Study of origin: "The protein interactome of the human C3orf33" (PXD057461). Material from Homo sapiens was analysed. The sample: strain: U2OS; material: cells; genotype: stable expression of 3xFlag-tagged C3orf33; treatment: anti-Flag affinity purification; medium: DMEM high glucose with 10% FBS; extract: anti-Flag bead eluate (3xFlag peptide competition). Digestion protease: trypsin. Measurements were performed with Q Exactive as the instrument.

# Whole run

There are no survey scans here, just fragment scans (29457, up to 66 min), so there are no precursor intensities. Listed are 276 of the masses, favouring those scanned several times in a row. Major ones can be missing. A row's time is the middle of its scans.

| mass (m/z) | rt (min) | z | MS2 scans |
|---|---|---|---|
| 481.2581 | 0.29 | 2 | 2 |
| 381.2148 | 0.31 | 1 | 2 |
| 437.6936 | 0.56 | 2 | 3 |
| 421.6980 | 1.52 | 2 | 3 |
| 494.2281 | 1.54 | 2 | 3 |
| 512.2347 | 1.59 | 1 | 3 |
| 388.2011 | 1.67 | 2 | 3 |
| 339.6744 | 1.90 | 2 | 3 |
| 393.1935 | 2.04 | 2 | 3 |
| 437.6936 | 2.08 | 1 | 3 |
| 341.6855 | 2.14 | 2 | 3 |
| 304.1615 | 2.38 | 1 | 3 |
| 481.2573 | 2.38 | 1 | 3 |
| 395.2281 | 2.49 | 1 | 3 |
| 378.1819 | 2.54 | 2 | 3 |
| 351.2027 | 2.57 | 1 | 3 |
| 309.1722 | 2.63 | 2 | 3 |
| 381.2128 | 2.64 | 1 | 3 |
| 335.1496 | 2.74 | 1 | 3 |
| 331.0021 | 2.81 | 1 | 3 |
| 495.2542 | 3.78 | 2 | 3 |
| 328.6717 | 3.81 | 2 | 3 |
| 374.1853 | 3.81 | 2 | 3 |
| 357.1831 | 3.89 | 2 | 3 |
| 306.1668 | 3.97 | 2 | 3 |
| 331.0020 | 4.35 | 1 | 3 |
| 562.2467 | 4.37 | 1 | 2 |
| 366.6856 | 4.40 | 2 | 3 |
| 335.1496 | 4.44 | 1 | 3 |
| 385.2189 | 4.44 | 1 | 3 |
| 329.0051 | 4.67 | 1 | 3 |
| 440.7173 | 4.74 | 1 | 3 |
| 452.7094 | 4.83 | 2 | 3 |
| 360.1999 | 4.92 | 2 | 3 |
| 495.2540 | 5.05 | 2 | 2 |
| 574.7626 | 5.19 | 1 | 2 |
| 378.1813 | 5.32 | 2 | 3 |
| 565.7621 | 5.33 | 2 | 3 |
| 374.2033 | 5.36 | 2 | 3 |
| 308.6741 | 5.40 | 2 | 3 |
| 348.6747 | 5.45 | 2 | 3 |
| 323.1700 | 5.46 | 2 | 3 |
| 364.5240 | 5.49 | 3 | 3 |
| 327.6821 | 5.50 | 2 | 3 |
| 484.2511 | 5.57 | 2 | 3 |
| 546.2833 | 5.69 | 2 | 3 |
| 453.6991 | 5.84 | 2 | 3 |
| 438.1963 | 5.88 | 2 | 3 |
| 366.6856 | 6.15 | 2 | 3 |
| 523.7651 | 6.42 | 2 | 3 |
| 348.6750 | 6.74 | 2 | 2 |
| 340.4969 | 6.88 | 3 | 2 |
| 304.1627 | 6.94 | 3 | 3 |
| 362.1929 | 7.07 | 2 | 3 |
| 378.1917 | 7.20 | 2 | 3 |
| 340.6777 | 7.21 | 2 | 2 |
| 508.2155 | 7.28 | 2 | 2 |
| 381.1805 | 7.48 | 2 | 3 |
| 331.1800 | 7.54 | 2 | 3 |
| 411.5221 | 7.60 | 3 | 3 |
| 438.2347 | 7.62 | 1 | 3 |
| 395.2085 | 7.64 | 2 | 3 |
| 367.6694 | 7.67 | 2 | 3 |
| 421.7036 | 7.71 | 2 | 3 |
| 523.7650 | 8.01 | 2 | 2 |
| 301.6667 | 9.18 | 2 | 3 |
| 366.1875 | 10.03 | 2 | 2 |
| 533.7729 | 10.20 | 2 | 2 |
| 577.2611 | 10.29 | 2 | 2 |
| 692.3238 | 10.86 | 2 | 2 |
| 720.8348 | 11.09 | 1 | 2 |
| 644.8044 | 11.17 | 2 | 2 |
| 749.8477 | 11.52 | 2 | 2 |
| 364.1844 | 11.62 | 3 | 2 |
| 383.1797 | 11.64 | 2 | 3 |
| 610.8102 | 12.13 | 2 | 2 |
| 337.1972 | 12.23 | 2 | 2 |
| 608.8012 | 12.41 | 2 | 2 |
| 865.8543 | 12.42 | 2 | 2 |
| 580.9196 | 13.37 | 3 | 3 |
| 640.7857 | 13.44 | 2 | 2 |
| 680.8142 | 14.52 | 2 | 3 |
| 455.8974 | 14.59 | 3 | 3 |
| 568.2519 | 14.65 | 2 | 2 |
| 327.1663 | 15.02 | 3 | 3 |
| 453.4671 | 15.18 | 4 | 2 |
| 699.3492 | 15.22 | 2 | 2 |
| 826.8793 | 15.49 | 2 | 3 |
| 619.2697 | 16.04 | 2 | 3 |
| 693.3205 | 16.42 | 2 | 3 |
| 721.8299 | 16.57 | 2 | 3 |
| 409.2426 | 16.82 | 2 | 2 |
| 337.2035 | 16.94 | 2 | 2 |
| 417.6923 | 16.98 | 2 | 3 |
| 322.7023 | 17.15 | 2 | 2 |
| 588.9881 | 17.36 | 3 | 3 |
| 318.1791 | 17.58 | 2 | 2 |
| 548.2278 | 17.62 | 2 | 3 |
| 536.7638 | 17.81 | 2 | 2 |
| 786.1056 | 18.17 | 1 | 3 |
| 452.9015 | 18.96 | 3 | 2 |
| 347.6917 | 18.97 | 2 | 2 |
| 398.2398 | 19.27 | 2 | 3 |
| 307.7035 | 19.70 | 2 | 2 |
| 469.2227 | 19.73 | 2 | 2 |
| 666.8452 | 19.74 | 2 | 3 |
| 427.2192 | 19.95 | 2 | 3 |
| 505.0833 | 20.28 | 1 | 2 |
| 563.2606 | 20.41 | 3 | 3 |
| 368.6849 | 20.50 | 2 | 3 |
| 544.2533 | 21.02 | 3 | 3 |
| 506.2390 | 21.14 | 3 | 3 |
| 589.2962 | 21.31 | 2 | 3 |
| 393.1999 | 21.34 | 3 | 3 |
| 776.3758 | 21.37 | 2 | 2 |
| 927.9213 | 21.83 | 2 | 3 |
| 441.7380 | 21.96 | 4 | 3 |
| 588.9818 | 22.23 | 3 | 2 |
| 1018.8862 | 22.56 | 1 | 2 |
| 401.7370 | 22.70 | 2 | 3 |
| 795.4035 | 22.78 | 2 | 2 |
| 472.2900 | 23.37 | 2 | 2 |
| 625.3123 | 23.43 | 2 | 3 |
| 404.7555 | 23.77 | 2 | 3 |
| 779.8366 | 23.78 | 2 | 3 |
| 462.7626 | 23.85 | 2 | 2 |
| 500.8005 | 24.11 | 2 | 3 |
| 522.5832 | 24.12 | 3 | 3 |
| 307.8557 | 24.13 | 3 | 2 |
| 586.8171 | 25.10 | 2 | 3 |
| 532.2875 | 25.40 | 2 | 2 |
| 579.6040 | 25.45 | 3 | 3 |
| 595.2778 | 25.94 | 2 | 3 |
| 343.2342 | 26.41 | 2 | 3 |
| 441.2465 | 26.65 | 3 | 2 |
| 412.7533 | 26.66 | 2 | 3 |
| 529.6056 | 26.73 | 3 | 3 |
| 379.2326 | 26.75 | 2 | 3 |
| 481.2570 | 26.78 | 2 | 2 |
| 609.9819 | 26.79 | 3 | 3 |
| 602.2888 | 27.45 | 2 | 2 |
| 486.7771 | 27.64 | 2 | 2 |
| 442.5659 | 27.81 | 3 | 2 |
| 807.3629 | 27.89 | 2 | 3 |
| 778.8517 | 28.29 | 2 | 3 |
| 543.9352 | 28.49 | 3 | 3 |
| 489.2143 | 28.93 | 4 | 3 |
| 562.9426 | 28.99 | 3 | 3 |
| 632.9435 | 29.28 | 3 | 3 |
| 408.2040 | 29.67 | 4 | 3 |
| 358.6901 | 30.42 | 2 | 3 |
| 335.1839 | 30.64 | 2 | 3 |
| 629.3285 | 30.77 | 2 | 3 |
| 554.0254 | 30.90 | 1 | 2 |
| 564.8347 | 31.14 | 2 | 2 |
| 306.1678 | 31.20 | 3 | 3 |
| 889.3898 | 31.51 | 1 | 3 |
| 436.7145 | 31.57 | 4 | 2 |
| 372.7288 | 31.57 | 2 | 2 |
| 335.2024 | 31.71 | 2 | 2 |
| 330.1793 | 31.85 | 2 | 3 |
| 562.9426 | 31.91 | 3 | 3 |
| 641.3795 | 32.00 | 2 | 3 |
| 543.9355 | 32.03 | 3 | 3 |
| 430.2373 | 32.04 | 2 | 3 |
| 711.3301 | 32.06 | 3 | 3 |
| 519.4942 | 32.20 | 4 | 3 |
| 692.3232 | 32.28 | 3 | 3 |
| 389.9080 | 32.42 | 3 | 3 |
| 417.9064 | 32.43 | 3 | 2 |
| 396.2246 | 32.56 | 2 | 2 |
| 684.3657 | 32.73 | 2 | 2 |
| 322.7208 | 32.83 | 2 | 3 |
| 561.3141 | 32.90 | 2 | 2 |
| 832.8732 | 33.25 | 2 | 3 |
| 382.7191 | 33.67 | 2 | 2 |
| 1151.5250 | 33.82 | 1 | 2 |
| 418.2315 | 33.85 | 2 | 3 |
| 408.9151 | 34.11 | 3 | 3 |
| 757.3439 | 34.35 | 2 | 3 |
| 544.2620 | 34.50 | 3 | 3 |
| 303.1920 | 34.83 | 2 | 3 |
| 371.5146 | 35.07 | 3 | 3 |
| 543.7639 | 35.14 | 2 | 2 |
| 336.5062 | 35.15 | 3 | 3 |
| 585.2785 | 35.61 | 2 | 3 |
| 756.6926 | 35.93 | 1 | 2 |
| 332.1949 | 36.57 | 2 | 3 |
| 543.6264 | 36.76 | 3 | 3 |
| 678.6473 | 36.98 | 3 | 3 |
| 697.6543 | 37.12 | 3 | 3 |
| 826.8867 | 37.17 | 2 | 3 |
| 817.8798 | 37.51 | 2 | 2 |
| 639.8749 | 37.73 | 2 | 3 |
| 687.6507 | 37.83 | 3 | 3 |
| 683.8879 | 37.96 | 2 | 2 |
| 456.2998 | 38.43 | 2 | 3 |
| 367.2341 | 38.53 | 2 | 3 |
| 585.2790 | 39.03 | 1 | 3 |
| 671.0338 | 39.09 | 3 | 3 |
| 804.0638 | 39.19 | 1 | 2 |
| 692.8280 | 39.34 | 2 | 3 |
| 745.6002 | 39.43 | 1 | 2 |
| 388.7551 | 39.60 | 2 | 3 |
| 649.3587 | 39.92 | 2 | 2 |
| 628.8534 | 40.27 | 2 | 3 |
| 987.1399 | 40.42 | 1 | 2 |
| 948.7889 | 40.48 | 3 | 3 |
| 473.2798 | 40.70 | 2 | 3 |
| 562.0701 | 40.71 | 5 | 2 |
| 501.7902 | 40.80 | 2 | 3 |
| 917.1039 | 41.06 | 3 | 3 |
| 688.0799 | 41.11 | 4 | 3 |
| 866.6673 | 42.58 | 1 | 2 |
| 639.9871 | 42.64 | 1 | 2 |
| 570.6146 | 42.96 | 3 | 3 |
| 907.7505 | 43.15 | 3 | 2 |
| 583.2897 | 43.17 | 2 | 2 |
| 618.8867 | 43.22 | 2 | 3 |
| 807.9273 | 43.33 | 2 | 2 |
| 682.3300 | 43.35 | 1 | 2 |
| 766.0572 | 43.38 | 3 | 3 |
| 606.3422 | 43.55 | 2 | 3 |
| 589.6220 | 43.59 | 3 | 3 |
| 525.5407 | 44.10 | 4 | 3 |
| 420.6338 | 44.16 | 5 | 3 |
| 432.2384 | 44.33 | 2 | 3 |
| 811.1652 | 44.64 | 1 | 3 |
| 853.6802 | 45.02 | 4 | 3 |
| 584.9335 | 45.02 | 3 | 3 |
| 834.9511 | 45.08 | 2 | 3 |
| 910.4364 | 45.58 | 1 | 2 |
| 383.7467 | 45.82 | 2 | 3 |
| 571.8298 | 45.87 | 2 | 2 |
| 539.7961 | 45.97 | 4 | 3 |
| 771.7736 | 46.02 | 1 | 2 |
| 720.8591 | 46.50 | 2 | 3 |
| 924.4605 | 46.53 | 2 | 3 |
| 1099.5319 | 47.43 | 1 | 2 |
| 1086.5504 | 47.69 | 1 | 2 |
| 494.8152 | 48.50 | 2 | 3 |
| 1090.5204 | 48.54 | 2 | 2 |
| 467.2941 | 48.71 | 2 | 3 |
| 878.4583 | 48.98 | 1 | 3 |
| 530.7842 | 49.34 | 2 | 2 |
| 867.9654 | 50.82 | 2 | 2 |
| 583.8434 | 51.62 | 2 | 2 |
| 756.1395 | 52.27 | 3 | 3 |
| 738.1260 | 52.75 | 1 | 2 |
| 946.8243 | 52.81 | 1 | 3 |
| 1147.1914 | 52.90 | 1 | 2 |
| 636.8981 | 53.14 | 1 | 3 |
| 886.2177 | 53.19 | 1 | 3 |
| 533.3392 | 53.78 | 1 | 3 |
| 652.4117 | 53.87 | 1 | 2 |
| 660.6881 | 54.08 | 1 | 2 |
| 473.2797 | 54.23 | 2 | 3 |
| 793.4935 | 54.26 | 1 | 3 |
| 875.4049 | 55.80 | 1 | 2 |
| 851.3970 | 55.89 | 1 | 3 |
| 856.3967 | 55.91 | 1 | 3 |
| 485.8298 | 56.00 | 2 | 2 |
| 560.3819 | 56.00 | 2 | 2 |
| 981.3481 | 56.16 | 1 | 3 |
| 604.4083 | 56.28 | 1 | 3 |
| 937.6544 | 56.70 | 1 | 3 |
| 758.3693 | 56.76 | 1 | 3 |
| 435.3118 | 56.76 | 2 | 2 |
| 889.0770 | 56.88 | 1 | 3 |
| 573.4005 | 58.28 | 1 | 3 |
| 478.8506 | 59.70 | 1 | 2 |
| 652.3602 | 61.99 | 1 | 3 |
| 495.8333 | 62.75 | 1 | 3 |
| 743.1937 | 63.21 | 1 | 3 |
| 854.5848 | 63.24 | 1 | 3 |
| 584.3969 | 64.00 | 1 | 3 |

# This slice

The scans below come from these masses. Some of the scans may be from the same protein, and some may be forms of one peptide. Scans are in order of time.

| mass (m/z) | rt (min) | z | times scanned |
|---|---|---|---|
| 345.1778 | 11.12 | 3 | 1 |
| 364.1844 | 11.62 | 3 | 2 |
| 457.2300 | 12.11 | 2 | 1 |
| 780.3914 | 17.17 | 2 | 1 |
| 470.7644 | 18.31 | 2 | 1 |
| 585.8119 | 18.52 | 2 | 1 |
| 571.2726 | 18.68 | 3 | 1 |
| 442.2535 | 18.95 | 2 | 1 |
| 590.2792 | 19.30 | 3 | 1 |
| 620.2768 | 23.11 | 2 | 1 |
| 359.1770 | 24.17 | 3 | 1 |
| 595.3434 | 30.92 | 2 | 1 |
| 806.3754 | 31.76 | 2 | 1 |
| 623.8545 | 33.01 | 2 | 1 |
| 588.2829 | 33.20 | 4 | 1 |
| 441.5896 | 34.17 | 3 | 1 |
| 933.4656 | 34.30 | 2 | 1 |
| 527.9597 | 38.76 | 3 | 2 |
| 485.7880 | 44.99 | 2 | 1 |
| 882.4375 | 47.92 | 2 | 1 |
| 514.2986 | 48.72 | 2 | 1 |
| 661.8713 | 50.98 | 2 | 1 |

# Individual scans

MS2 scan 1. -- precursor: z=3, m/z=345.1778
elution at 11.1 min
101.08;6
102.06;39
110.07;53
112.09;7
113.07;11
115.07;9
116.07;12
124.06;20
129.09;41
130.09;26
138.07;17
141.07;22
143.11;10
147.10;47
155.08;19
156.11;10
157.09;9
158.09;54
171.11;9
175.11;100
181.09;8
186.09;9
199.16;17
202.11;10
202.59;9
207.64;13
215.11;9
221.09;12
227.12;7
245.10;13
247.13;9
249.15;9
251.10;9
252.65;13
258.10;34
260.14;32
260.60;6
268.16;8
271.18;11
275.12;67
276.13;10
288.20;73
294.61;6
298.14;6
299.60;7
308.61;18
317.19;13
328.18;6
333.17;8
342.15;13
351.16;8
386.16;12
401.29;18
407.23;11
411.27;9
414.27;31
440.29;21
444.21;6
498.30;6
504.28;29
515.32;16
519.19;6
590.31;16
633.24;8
Explained peaks: 102.06 immonium E | 110.07 immonium H | 112.09 immonium R-NH3 | 138.07 b2^2 | 158.09 y1-NH3 | 202.59 b3^2 | 247.13 a2 | 251.10 b4-H2O^2 | 271.18 y2-NH3 | 275.12 b2 | 288.20 y2 | 308.61 b5-NH3^2 | 386.16 b3-H2O | 401.29 y3 | 498.30 y4-NH3 | 515.32 y4 | 519.19 b4 | 633.24 b5
Best candidate: HHEDNLLR, probability 99%
Protein: U5 small nuclear ribonucleoprotein 200 kDa helicase (SNRNP200, O75643)

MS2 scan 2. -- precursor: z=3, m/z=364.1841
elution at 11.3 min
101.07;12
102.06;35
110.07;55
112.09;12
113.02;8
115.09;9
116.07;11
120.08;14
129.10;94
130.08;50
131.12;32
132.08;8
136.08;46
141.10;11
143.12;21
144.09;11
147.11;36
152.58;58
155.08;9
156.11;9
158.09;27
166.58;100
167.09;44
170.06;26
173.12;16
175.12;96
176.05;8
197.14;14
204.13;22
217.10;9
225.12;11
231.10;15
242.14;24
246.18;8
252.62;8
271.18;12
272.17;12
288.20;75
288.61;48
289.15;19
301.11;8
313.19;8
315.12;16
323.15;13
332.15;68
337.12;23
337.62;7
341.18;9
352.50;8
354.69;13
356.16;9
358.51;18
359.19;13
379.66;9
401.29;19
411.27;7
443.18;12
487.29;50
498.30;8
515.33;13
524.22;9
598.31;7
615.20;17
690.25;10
Explained peaks: 102.06 immonium E | 110.07 immonium H | 112.09 immonium R-NH3 | 166.58 b2^2 | 175.12 y1 | 231.10 b3^2 | 271.18 y2-NH3 | 288.20 y2 | 288.61 b4^2 | 332.15 b2 | 337.12 b5-NH3^2 | 358.51 prec-NH3^3 | 401.29 y3 | 443.18 b3-H2O | 498.30 y4-NH3 | 515.33 y4 | 690.25 b5
Best candidate: HH(+57.02)EDNLLR, probability 25%; alternatively (+57.02)-HHEDNLLR, probability 25%; alternatively H(+57.02)HEDNLLR, probability 20%
The doubt is over which residue is modified.
Protein: U5 small nuclear ribonucleoprotein 200 kDa helicase (SNRNP200, O75643), if the peptide is right

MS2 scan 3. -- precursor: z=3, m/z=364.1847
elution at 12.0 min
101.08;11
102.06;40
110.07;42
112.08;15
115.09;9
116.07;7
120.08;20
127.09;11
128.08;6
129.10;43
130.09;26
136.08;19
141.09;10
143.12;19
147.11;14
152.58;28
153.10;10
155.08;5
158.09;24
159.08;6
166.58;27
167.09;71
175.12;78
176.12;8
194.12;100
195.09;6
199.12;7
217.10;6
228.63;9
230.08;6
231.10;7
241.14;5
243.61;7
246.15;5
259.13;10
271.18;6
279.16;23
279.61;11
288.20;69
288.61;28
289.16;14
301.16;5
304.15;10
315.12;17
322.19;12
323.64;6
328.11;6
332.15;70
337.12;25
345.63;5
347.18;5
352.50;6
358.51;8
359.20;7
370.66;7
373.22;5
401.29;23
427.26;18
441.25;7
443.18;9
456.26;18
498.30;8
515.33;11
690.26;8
Explained peaks: 102.06 immonium E | 110.07 immonium H | 166.58 b2^2 | 167.09 a1 | 175.12 y1 | 195.09 b1 | 230.08 internal-DN | 231.10 b3^2 | 271.18 y2-NH3 | 279.61 b4-H2O^2 | 288.20 y2 | 288.61 b4^2 | 304.15 a2 | 332.15 b2 | 337.12 b5-NH3^2 | 345.63 b5^2 | 358.51 prec-NH3^3 | 401.29 y3 | 443.18 b3-H2O | 498.30 y4-NH3 | 515.33 y4 | 690.26 b5
Best candidate: (+57.02)-HHEDNLLR, probability 35%; alternatively H(+57.02)HEDNLLR, probability 35%; alternatively HH(+57.02)EDNLLR, probability 15%
The doubt is over which residue is modified.
Protein: U5 small nuclear ribonucleoprotein 200 kDa helicase (SNRNP200, O75643)

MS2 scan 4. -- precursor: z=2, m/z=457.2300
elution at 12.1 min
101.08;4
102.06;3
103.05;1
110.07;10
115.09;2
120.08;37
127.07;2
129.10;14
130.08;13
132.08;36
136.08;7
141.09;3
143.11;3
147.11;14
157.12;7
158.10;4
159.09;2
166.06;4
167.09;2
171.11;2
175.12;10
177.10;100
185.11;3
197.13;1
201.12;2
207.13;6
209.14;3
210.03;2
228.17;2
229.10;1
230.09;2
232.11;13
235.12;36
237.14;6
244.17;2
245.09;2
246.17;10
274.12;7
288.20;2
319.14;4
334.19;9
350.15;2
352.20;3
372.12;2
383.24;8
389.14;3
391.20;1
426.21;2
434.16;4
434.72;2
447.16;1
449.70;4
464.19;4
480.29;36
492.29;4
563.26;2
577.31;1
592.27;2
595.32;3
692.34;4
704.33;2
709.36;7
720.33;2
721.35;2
Explained peaks: 110.07 immonium H | 120.08 immonium F | 147.11 y1 | 177.10 a1 | 207.13 internal-PH-CO | 209.14 internal-HV-CO | 228.17 y2-H2O | 235.12 internal-PH | 237.14 internal-HV | 319.14 b2 | 334.19 internal-PHV | 350.15 internal-DPH | 383.24 y3 | 434.16 b3 | 464.19 internal-NDPH | 480.29 y4 | 577.31 y5-H2O | 595.32 y5 | 692.34 y6-NH3 | 709.36 y6
Best candidate: (+57.02)-FNDPHVK, probability 90%
Protein: U5 small nuclear ribonucleoprotein 200 kDa helicase (SNRNP200, O75643)

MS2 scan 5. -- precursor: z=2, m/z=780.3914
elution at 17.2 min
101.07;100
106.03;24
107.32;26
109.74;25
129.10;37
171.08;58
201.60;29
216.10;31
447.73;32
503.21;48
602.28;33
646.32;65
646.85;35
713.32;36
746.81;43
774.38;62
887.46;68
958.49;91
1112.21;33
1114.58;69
Explained peaks: 101.07 a1 | 216.10 b2 | 503.21 b5 | 602.28 b6 | 646.32 y6 | 774.38 y7 | 887.46 y8 | 958.49 y9 | 1114.58 y11
Best candidate: (+57.02)-ASTEGVAIQGQQGTR, probability 70%
Protein: Nuclear pore complex protein Nup205 (NUP205, Q92621), if the peptide is right

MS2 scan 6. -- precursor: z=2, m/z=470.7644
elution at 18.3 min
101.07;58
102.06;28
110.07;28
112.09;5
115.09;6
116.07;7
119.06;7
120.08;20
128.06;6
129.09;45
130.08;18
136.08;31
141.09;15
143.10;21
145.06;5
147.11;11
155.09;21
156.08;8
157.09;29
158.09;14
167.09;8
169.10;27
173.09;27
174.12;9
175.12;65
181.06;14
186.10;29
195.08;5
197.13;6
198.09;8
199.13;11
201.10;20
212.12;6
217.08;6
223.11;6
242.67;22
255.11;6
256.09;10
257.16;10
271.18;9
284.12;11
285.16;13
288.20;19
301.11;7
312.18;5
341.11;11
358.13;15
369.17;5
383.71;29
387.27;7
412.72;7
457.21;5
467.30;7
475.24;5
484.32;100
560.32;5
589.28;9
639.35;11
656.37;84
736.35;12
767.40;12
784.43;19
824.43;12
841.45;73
Explained peaks: 112.09 immonium R-NH3 | 158.09 y1-NH3 | 175.12 y1 | 197.13 internal-PV | 242.67 y4^2 | 257.16 a3 | 271.18 y2-NH3 | 285.16 b3 | 288.20 y2 | 301.11 internal-QD(+57.02) | 358.13 internal-GQD(+57.02) | 369.17 internal-D(+57.02)PV | 383.71 y6-H2O^2 | 387.27 y3 | 412.72 y7-NH3^2 | 457.21 b4 | 467.30 y4-NH3 | 484.32 y4 | 639.35 y5-NH3 | 656.37 y5 | 767.40 y6-NH3 | 784.43 y6 | 824.43 y7-NH3 | 841.45 y7
Best candidate: VGQD(+57.02)PVLR, probability 90%
Protein: Single-stranded DNA-binding protein, mitochondrial (SSBP1, Q04837)

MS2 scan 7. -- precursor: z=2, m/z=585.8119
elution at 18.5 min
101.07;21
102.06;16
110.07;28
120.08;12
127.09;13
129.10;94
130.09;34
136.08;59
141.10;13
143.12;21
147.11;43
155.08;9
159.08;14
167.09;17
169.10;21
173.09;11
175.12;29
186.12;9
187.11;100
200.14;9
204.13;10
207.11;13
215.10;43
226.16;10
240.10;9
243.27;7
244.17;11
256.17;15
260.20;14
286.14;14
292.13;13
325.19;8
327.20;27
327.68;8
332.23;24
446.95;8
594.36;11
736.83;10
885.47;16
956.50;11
Explained peaks: 101.07 immonium Q | 136.08 immonium Y | 186.12 y1-H2O | 187.11 a2 | 204.13 y1 | 215.10 b2 | 286.14 b3 | 332.23 y2 | 594.36 y4 | 885.47 y6 | 956.50 y7
Best candidate: DVAYQYVKK(+57.02), probability 45%
Protein: Single-stranded DNA-binding protein, mitochondrial (SSBP1, Q04837), if the peptide is right

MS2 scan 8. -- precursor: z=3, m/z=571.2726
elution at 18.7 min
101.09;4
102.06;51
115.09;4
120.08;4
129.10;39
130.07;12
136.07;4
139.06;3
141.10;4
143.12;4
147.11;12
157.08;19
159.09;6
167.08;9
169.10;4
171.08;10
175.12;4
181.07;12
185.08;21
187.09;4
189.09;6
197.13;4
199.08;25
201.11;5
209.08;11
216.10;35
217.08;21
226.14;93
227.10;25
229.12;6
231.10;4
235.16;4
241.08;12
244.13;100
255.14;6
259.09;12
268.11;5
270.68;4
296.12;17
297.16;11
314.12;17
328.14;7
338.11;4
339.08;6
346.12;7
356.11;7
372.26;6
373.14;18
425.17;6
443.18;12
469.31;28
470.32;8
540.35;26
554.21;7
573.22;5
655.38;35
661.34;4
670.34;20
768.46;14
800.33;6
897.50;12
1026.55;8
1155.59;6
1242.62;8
Explained peaks: 102.06 immonium E | 147.11 y1 | 216.10 a2 | 235.16 y4^2 | 270.68 y5^2 | 346.12 internal-SEE | 356.11 b3-NH3 | 372.26 y3 | 443.18 internal-EEPS | 469.31 y4 | 540.35 y5 | 655.38 y6 | 661.34 y12-H2O^2 | 670.34 y12^2 | 768.46 y7 | 897.50 y8 | 1026.55 y9 | 1155.59 y10 | 1242.62 y11
Best candidate: NEEPSEEEIDAPKPK, probability 99%
Protein: Nucleolar RNA helicase 2 (DDX21, Q9NR30)

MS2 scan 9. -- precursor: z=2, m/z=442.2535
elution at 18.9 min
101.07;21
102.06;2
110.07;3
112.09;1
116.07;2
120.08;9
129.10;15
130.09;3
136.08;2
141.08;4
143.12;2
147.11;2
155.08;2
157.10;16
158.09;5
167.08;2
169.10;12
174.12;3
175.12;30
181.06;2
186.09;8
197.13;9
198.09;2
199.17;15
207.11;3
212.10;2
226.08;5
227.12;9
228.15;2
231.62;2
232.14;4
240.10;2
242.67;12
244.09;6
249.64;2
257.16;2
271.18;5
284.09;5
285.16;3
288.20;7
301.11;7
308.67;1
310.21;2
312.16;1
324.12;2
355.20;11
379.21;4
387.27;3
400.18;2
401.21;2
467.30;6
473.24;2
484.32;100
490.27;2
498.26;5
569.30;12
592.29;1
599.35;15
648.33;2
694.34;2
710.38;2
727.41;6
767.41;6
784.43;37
Relative to scan 6, the neutral mass is about 57.02 Da lighter. The peaks in common include scan 6's b3, y1, y2, y3, y4 and y4^2. Moved by the same mass: that scan's b4 to 400.18, y5 to 599.35, y6 to 727.41, y7 to 784.43.
Explained peaks: 101.07 immonium Q | 112.09 immonium R-NH3 | 157.10 b2 | 158.09 y1-NH3 | 175.12 y1 | 186.09 internal-GQ | 197.13 internal-PV | 242.67 y4^2 | 244.09 internal-QD | 257.16 a3 | 271.18 y2-NH3 | 285.16 b3 | 288.20 y2 | 301.11 internal-GQD | 310.21 internal-PVL | 312.16 internal-DPV | 355.20 y6-H2O^2 | 387.27 y3 | 400.18 b4 | 467.30 y4-NH3 | 484.32 y4 | 599.35 y5 | 710.38 y6-NH3 | 727.41 y6 | 767.41 y7-NH3 | 784.43 y7
Best candidate: VGQDPVLR, probability 99%
Protein: Single-stranded DNA-binding protein, mitochondrial (SSBP1, Q04837)

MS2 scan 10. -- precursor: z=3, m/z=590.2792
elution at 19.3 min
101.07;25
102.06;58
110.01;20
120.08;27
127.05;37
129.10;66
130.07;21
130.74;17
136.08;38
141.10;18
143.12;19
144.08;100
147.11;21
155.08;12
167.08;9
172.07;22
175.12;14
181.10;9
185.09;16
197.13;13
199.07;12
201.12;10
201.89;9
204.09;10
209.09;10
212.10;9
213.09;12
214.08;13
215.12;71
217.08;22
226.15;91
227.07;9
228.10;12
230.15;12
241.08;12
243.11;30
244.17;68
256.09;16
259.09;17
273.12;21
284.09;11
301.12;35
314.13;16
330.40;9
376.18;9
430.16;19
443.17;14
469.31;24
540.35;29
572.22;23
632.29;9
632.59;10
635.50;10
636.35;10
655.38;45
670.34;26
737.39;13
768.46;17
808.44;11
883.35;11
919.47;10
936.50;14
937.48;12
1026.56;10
Against scan 8, this peptide measures about 57.02 Da heavier. Recurring here: that scan's y1, y4, y5, y6, y7, y9 and y12^2.
Explained peaks: 102.06 immonium E | 129.10 y1-H2O | 144.08 a1 | 147.11 y1 | 172.07 b1 | 244.17 y2 | 273.12 a2 | 284.09 b2-NH3 | 301.12 b2 | 314.13 internal-EPS | 430.16 b3 | 443.17 internal-EEPS | 469.31 y4 | 540.35 y5 | 572.22 internal-PSEEE | 655.38 y6 | 670.34 y12^2 | 768.46 y7 | 1026.56 y9
Best candidate: (+57.02)-NEEPSEEEIDAPKPK, probability 75%; alternatively NE(+57.02)EPSEEEIDAPKPK, probability 10%
The doubt is over which residue is modified.
Protein: Nucleolar RNA helicase 2 (DDX21, Q9NR30)

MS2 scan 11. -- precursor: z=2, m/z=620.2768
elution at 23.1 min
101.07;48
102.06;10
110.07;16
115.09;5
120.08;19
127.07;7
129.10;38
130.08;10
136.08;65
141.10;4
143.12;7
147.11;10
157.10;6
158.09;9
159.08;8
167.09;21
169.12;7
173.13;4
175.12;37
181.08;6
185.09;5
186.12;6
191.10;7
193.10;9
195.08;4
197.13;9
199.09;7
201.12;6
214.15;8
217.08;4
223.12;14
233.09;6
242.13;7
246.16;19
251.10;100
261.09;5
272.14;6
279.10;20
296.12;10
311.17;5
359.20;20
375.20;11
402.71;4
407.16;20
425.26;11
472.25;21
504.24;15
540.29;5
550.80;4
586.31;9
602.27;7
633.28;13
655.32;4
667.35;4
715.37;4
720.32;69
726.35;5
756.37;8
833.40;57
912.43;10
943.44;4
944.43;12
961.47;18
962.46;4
Explained peaks: 101.07 immonium Q | 102.06 immonium E | 136.08 immonium Y | 158.09 y1-NH3 | 173.13 internal-LS-CO | 175.12 y1 | 201.12 internal-LS | 217.08 internal-SE | 246.16 y2 | 251.10 a2 | 261.09 b2-H2O | 279.10 b2 | 375.20 y3 | 407.16 b3 | 504.24 y4 | 633.28 y5 | 720.32 y6 | 833.40 y7 | 943.44 y8-H2O | 944.43 y8-NH3 | 961.47 y8
Best candidate: DYQLSEEEAR, probability 99%
Protein: Splicing factor, suppressor of white-apricot homolog (SFSWAP, Q12872)

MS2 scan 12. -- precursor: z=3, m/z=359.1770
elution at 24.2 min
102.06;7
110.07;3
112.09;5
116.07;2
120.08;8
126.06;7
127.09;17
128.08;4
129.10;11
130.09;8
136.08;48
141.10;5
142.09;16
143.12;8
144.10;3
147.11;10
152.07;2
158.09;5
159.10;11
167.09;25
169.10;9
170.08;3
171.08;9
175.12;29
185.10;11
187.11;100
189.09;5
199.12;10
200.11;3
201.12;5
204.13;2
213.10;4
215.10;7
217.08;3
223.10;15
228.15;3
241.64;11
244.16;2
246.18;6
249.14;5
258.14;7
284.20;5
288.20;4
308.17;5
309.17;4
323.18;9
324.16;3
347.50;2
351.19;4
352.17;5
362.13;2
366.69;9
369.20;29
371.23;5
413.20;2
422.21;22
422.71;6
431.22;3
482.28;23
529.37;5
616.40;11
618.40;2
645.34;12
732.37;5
Explained peaks: 102.06 immonium E | 110.07 immonium H | 112.09 immonium R-NH3 | 136.08 immonium Y | 158.09 y1-NH3 | 175.12 y1 | 185.10 y2^2 | 187.11 a2 | 189.09 internal-ES-CO | 215.10 b2 | 217.08 internal-ES | 241.64 y3^2 | 308.17 internal-IH(+57.02) | 323.18 y4^2 | 351.19 y2-H2O | 352.17 y2-NH3 | 366.69 y5^2 | 369.20 y2 | 422.21 y6-H2O^2 | 431.22 y6^2 | 482.28 y3 | 645.34 y4 | 732.37 y5
Best candidate: DVESYIH(+57.02)R, probability 90%
Protein: Nucleolar RNA helicase 2 (DDX21, Q9NR30) (or a close relative)

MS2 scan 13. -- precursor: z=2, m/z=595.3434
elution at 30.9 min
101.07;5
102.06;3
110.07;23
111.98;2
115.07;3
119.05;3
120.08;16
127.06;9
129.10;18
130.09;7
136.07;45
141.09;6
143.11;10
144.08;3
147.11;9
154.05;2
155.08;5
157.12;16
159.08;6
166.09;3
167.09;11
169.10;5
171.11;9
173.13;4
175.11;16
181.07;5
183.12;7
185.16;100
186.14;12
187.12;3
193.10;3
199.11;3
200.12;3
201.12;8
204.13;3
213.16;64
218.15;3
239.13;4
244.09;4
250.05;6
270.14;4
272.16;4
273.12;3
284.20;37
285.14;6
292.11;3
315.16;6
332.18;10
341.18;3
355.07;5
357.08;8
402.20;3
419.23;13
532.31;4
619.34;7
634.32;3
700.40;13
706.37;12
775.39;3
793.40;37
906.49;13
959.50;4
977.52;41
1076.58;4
Explained peaks: 130.09 y1-NH3 | 147.11 y1 | 171.11 internal-VA | 185.16 a2 | 201.12 y2-NH3 | 213.16 b2 | 218.15 y2 | 272.16 internal-ALS | 273.12 internal-SNA | 284.20 b3 | 402.20 y4-NH3 | 419.23 y4 | 532.31 y5 | 619.34 y6 | 706.37 y7 | 775.39 y8-H2O | 793.40 y8 | 906.49 y9 | 959.50 y10-H2O | 977.52 y10 | 1076.58 y11
Best candidate: IVALSSSLSNAK, probability 99%
Protein: U5 small nuclear ribonucleoprotein 200 kDa helicase (SNRNP200, O75643)

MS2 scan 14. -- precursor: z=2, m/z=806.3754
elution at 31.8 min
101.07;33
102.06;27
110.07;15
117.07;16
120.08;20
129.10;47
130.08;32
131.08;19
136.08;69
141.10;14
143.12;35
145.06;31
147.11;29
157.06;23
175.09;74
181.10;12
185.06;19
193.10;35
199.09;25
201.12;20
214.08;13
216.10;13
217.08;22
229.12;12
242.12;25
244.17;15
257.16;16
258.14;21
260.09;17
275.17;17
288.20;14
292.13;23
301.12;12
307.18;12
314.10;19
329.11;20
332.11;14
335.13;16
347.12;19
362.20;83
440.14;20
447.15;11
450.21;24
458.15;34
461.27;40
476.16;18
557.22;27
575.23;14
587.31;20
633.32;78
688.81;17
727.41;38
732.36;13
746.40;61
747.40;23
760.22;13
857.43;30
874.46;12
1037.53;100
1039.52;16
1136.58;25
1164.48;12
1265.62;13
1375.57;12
Explained peaks: 101.07 immonium Q | 102.06 immonium E | 117.07 a2 | 129.10 y1-H2O | 136.08 immonium Y | 145.06 b2 | 147.11 y1 | 201.12 internal-EV-CO | 216.10 internal-SQ | 217.08 internal-SE | 229.12 internal-EV | 257.16 y2-H2O | 258.14 y2-NH3 | 260.09 b3 | 275.17 y2 | 292.13 internal-YQ | 314.10 internal-DSE-H2O | 329.11 b4-H2O | 332.11 internal-DSE | 347.12 b4 | 362.20 y3 | 458.15 b5-H2O | 461.27 y4 | 476.16 b5 | 557.22 b6-H2O | 575.23 b6 | 633.32 y6 | 746.40 y7 | 857.43 y8-NH3 | 874.46 y8 | 1037.53 y9 | 1136.58 y10 | 1265.62 y11
Best candidate: SGDSEVYQLGDVSQK, probability 99%
Protein: Single-stranded DNA-binding protein, mitochondrial (SSBP1, Q04837)

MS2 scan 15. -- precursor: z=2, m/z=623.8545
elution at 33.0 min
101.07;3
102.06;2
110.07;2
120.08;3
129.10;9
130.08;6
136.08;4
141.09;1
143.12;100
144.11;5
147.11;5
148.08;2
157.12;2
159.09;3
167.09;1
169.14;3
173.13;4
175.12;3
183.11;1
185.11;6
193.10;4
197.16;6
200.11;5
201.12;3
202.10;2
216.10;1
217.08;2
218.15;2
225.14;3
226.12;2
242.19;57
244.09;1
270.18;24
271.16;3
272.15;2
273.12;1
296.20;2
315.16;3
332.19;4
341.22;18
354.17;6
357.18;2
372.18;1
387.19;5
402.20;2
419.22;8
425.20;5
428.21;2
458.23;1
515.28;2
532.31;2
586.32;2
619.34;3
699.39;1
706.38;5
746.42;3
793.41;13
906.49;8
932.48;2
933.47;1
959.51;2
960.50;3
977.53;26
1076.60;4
Compared with scan 13, this peptide measures about 57.02 Da heavier. Shared peaks include that scan's y4, y5, y6, y7, y8, y9, y10 and y11. Shifted by that mass: that scan's b2 to 270.18, b3 to 341.22.
Explained peaks: 143.12 a1 | 147.11 y1 | 218.15 y2 | 242.19 a2 | 270.18 b2 | 273.12 internal-SNA | 332.19 y3 | 341.22 b3 | 402.20 y4-NH3 | 419.22 y4 | 515.28 y5-NH3 | 532.31 y5 | 619.34 y6 | 706.38 y7 | 793.41 y8 | 906.49 y9 | 959.51 y10-H2O | 960.50 y10-NH3 | 977.53 y10 | 1076.60 y11
Best candidate: (+57.02)-IVALSSSLSNAK, probability 85%
Protein: U5 small nuclear ribonucleoprotein 200 kDa helicase (SNRNP200, O75643)

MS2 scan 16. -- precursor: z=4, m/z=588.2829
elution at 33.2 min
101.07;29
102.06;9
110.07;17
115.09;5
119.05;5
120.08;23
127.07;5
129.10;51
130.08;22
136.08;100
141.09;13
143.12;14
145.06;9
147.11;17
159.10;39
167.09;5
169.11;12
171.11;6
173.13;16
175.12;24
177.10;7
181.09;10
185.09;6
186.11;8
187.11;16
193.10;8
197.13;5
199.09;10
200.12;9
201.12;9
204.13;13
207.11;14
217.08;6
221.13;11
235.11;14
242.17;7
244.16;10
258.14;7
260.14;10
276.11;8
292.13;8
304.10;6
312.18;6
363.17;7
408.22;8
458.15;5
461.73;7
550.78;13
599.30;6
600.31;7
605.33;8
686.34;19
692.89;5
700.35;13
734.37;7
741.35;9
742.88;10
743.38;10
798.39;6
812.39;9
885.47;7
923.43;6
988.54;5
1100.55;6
Relative to scan 14, this peptide measures about 738.37 Da heavier. Shared peaks include scan 14's b2. Moved by the same mass: scan 14's y1 to 885.47 (y6 here), y3 to 1100.55 (y8 here).
Explained peaks: 101.07 immonium Q | 110.07 immonium H | 136.08 immonium Y | 145.06 b2 | 175.12 y1 | 312.18 y2 | 458.15 b5-H2O | 550.78 y8^2 | 599.30 y4 | 600.31 y9^2 | 686.34 y11^2 | 700.35 y5 | 734.37 y12-NH3^2 | 742.88 y12^2 | 798.39 y13-NH3^2 | 885.47 y6 | 1100.55 y8
Best candidate: SGDSEVYQLGDVSQK(+57.02)TTWHR, probability 90%
Protein: Single-stranded DNA-binding protein, mitochondrial (SSBP1, Q04837)

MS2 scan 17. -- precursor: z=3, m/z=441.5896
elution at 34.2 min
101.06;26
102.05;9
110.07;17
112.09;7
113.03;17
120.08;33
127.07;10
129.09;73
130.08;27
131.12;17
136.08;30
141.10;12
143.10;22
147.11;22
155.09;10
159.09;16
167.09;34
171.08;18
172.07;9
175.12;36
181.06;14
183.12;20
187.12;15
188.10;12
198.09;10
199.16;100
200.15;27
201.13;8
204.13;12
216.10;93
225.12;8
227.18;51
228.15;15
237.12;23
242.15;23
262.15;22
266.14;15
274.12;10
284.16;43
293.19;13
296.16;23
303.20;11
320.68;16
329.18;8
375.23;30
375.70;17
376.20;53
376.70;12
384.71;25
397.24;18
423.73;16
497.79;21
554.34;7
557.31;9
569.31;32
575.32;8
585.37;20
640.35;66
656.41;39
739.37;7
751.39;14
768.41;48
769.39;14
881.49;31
Explained peaks: 110.07 immonium H | 112.09 immonium R-NH3 | 175.12 y1 | 188.10 a2 | 198.09 b2-H2O | 216.10 b2 | 262.15 y2 | 320.68 y5^2 | 329.18 b3 | 375.23 y3 | 375.70 y6-H2O^2 | 384.71 y6^2 | 497.79 y8^2 | 554.34 y9^2 | 569.31 y4 | 640.35 y5 | 751.39 y6-NH3 | 768.41 y6 | 881.49 y7
Best candidate: TNLLLQAH(+57.02)LSR, probability 90%
Protein: U5 small nuclear ribonucleoprotein 200 kDa helicase (SNRNP200, O75643)

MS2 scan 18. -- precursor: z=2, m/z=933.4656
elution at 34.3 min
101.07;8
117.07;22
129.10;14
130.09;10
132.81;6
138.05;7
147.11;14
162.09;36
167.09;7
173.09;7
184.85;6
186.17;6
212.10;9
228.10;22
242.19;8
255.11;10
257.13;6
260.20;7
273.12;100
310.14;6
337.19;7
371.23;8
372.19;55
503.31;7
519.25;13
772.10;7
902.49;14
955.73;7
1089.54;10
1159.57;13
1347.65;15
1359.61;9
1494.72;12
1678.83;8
Explained peaks: 101.07 immonium Q | 117.07 a1 | 129.10 y1-H2O | 130.09 y1-NH3 | 147.11 y1 | 173.09 internal-TA | 242.19 y2-H2O | 255.11 b2-H2O | 260.20 y2 | 273.12 b2 | 371.23 y3-H2O | 372.19 b3 | 519.25 b4 | 902.49 y8
Best candidate: (+57.02)-SQVFSTAADGQTQVEIK, probability 40%
Protein: Stress-70 protein, mitochondrial (HSPA9, P38646), if the peptide is right

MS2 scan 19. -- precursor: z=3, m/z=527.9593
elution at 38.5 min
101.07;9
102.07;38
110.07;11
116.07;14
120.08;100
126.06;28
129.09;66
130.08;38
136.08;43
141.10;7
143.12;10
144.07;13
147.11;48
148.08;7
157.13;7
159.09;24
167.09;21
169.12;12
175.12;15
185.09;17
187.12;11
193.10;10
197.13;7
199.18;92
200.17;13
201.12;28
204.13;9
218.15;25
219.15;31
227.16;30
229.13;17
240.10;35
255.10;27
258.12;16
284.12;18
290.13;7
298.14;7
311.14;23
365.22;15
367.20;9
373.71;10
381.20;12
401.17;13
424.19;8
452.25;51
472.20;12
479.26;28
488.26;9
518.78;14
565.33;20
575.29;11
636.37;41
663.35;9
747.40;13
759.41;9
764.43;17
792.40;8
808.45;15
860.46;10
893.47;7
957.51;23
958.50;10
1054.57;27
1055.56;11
Explained peaks: 110.07 immonium H | 120.08 immonium F | 204.13 y1 | 479.26 y8^2 | 488.26 y3 | 518.78 y9-H2O^2 | 575.29 y4 | 759.41 y6 | 860.46 y7 | 957.51 y8 | 1054.57 y9
Best candidate: LLDSVPPTAISHFK(+57.02), probability 20%; alternatively LLDSVPPTAISH(+57.02)FK, probability 15%
The doubt is over which residue is modified.
Protein: Nucleolar RNA helicase 2 (DDX21, Q9NR30), if the peptide is right

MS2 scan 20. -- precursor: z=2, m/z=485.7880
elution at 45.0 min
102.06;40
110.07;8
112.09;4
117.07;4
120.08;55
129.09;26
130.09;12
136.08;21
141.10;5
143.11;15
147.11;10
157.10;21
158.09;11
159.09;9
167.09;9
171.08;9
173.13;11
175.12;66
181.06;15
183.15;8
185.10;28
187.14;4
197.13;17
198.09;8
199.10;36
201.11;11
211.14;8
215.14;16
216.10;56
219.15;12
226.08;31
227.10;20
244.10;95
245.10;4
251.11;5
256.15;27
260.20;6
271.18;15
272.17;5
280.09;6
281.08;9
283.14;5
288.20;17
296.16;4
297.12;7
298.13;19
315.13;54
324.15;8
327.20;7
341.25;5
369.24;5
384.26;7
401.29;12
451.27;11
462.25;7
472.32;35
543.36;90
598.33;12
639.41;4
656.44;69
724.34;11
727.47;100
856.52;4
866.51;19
Explained peaks: 102.06 immonium E | 112.09 immonium R-NH3 | 158.09 y1-NH3 | 175.12 y1 | 216.10 a2 | 226.08 b2-H2O | 271.18 y2-NH3 | 288.20 y2 | 297.12 b3-H2O | 315.13 b3 | 327.20 internal-ALAA | 384.26 y3-NH3 | 401.29 y3 | 472.32 y4 | 543.36 y5 | 639.41 y6-NH3 | 656.44 y6 | 856.52 y8
Best candidate: NEALAALLR, probability 99%
Protein: Plastin-3 (PLS3, P13797)

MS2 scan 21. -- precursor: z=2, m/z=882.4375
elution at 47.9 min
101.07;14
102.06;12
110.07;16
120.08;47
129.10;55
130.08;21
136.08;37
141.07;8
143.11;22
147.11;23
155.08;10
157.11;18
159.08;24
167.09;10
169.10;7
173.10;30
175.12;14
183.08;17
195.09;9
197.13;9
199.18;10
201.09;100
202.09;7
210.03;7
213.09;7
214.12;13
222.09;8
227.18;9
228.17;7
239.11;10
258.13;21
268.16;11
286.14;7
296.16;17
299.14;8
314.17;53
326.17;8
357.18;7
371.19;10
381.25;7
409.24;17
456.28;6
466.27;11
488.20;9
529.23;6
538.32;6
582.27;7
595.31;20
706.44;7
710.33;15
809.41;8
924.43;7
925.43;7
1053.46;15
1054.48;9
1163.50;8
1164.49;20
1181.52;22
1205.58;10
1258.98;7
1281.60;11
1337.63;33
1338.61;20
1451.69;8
Explained peaks: 101.07 immonium Q | 102.06 a1 | 129.10 y1-H2O | 136.08 immonium Y | 147.11 y1 | 183.08 b2-H2O | 199.18 internal-LL-CO | 201.09 b2 | 202.09 b2+i | 227.18 internal-LL | 228.17 y2-H2O | 296.16 b3-H2O | 314.17 b3 | 357.18 internal-VQE | 409.24 y3 | 466.27 b5-H2O | 582.27 y9-H2O^2 | 595.31 y4 | 710.33 y5 | 809.41 y6 | 924.43 y7 | 925.43 y7+i | 1053.46 y8 | 1164.49 y9-NH3 | 1181.52 y9 | 1337.63 y11 | 1338.61 b12-NH3
Best candidate: EALLGVQEDVDE(+57.02)YVK, probability 70%
Protein: Reticulocalbin-2 (RCN2, Q14257), if the peptide is right

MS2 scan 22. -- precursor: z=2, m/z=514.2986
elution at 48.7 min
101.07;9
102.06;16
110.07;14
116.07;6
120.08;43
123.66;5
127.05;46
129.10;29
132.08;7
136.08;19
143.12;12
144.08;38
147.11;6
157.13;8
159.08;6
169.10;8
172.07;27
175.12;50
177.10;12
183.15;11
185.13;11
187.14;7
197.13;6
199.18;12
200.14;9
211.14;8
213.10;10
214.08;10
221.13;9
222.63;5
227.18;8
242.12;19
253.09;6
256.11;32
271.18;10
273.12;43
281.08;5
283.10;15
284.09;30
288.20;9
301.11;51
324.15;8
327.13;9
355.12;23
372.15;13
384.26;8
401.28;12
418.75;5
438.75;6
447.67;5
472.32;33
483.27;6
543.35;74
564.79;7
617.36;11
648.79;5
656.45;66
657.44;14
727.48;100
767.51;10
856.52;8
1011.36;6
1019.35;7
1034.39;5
Compared with scan 20, the neutral mass is about 57.02 Da heavier. Recurring here: scan 20's y1, y2, y3, y4, y6 and y8. Moved by the same mass: that scan's b3 to 372.15.
Explained peaks: 102.06 immonium E | 144.08 a1 | 157.13 internal-AL-CO | 172.07 b1 | 175.12 y1 | 185.13 internal-AL | 199.18 internal-LL-CO | 227.18 internal-LL | 271.18 y2-NH3 | 273.12 a2 | 283.10 b2-H2O | 284.09 b2-NH3 | 288.20 y2 | 301.11 b2 | 355.12 b3-NH3 | 372.15 b3 | 384.26 y3-NH3 | 401.28 y3 | 472.32 y4 | 656.45 y6 | 727.48 y7 | 856.52 y8
Best candidate: (+57.02)-NEALAALLR, probability 80%
Protein: Plastin-3 (PLS3, P13797), if the peptide is right

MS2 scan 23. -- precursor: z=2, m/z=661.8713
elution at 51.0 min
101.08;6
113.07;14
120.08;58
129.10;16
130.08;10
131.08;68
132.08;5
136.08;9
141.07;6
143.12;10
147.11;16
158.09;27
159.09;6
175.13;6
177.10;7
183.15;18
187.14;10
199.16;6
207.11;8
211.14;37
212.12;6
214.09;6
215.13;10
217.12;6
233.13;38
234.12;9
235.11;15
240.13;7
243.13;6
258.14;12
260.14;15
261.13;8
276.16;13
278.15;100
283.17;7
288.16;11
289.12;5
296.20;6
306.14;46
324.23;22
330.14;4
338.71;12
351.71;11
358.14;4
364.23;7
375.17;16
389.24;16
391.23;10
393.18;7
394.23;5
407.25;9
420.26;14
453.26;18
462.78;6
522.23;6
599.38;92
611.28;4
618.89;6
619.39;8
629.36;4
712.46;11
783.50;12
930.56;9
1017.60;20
Explained peaks: 120.08 immonium F | 129.10 y1-H2O | 130.08 y1-NH3 | 131.08 a1 | 147.11 y1 | 207.11 internal-FS-CO | 211.14 internal-IP | 235.11 internal-FS | 258.14 y2-H2O | 276.16 y2 | 278.15 a2 | 306.14 b2 | 324.23 internal-IPL | 375.17 b3-H2O | 389.24 y3 | 393.18 b3 | 522.23 b4-H2O | 599.38 y5 | 611.28 b5 | 712.46 y6 | 783.50 y7 | 930.56 y8 | 1017.60 y9
Best candidate: (+57.02)-TFSFAIPLIEK, probability 65%
Protein: Nucleolar RNA helicase 2 (DDX21, Q9NR30), if the peptide is right

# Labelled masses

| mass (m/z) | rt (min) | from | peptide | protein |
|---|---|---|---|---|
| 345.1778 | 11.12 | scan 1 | HHEDNLLR | SNRNP200 |
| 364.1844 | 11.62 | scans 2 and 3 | (+57.02)-HHEDNLLR (site uncertain) | SNRNP200 |
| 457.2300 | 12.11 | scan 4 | (+57.02)-FNDPHVK | SNRNP200 |
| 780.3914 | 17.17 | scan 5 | (+57.02)-ASTEGVAIQGQQGTR (uncertain) | NUP205, if the peptide is right |
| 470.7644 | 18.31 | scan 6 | VGQD(+57.02)PVLR | SSBP1 |
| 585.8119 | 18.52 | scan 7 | DVAYQYVKK(+57.02) (only a guess) | SSBP1, if the peptide is right |
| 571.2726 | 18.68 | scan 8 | NEEPSEEEIDAPKPK | DDX21 |
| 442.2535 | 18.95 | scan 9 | VGQDPVLR | SSBP1 |
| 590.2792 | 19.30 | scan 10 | (+57.02)-NEEPSEEEIDAPKPK (site uncertain) | DDX21 |
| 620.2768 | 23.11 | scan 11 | DYQLSEEEAR | SFSWAP |
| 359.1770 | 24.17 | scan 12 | DVESYIH(+57.02)R | DDX21 (or a close relative) |
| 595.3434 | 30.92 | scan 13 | IVALSSSLSNAK | SNRNP200 |
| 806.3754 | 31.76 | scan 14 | SGDSEVYQLGDVSQK | SSBP1 |
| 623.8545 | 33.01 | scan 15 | (+57.02)-IVALSSSLSNAK | SNRNP200 |
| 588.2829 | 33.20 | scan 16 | SGDSEVYQLGDVSQK(+57.02)TTWHR | SSBP1 |
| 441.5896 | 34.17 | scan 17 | TNLLLQAH(+57.02)LSR | SNRNP200 |
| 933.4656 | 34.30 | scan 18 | (+57.02)-SQVFSTAADGQTQVEIK (only a guess) | HSPA9, if the peptide is right |
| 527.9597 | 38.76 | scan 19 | LLDSVPPTAISHFK(+57.02) (only a guess) | DDX21, if the peptide is right |
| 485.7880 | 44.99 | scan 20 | NEALAALLR | PLS3 |
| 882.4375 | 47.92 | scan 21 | EALLGVQEDVDE(+57.02)YVK (uncertain) | RCN2, if the peptide is right |
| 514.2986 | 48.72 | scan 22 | (+57.02)-NEALAALLR (uncertain) | PLS3, if the peptide is right |
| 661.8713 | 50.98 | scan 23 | (+57.02)-TFSFAIPLIEK (uncertain) | DDX21, if the peptide is right |

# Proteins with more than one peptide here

- Scans 1, 3, 4, 13, 15 and 17: 4 peptides of U5 small nuclear ribonucleoprotein 200 kDa helicase (SNRNP200, O75643). These scans cover residues 1487-1498, 1862-1869 and 1884-1901 of its 2136 residues. Scan 2 may belong here too.
- Scans 6, 9, 14 and 16: 3 peptides of Single-stranded DNA-binding protein, mitochondrial (SSBP1, Q04837). These scans cover residues 39-46 and 67-86 of its 148 residues. Scan 7 may belong here too.
- Scans 8, 10 and 12: 2 peptides of Nucleolar RNA helicase 2 (DDX21, Q9NR30). These scans cover residues 117-131 and 517-524 of its 783 residues. 1 of the peptides could also come from a close relative. Scans 19 and 23 may belong here too.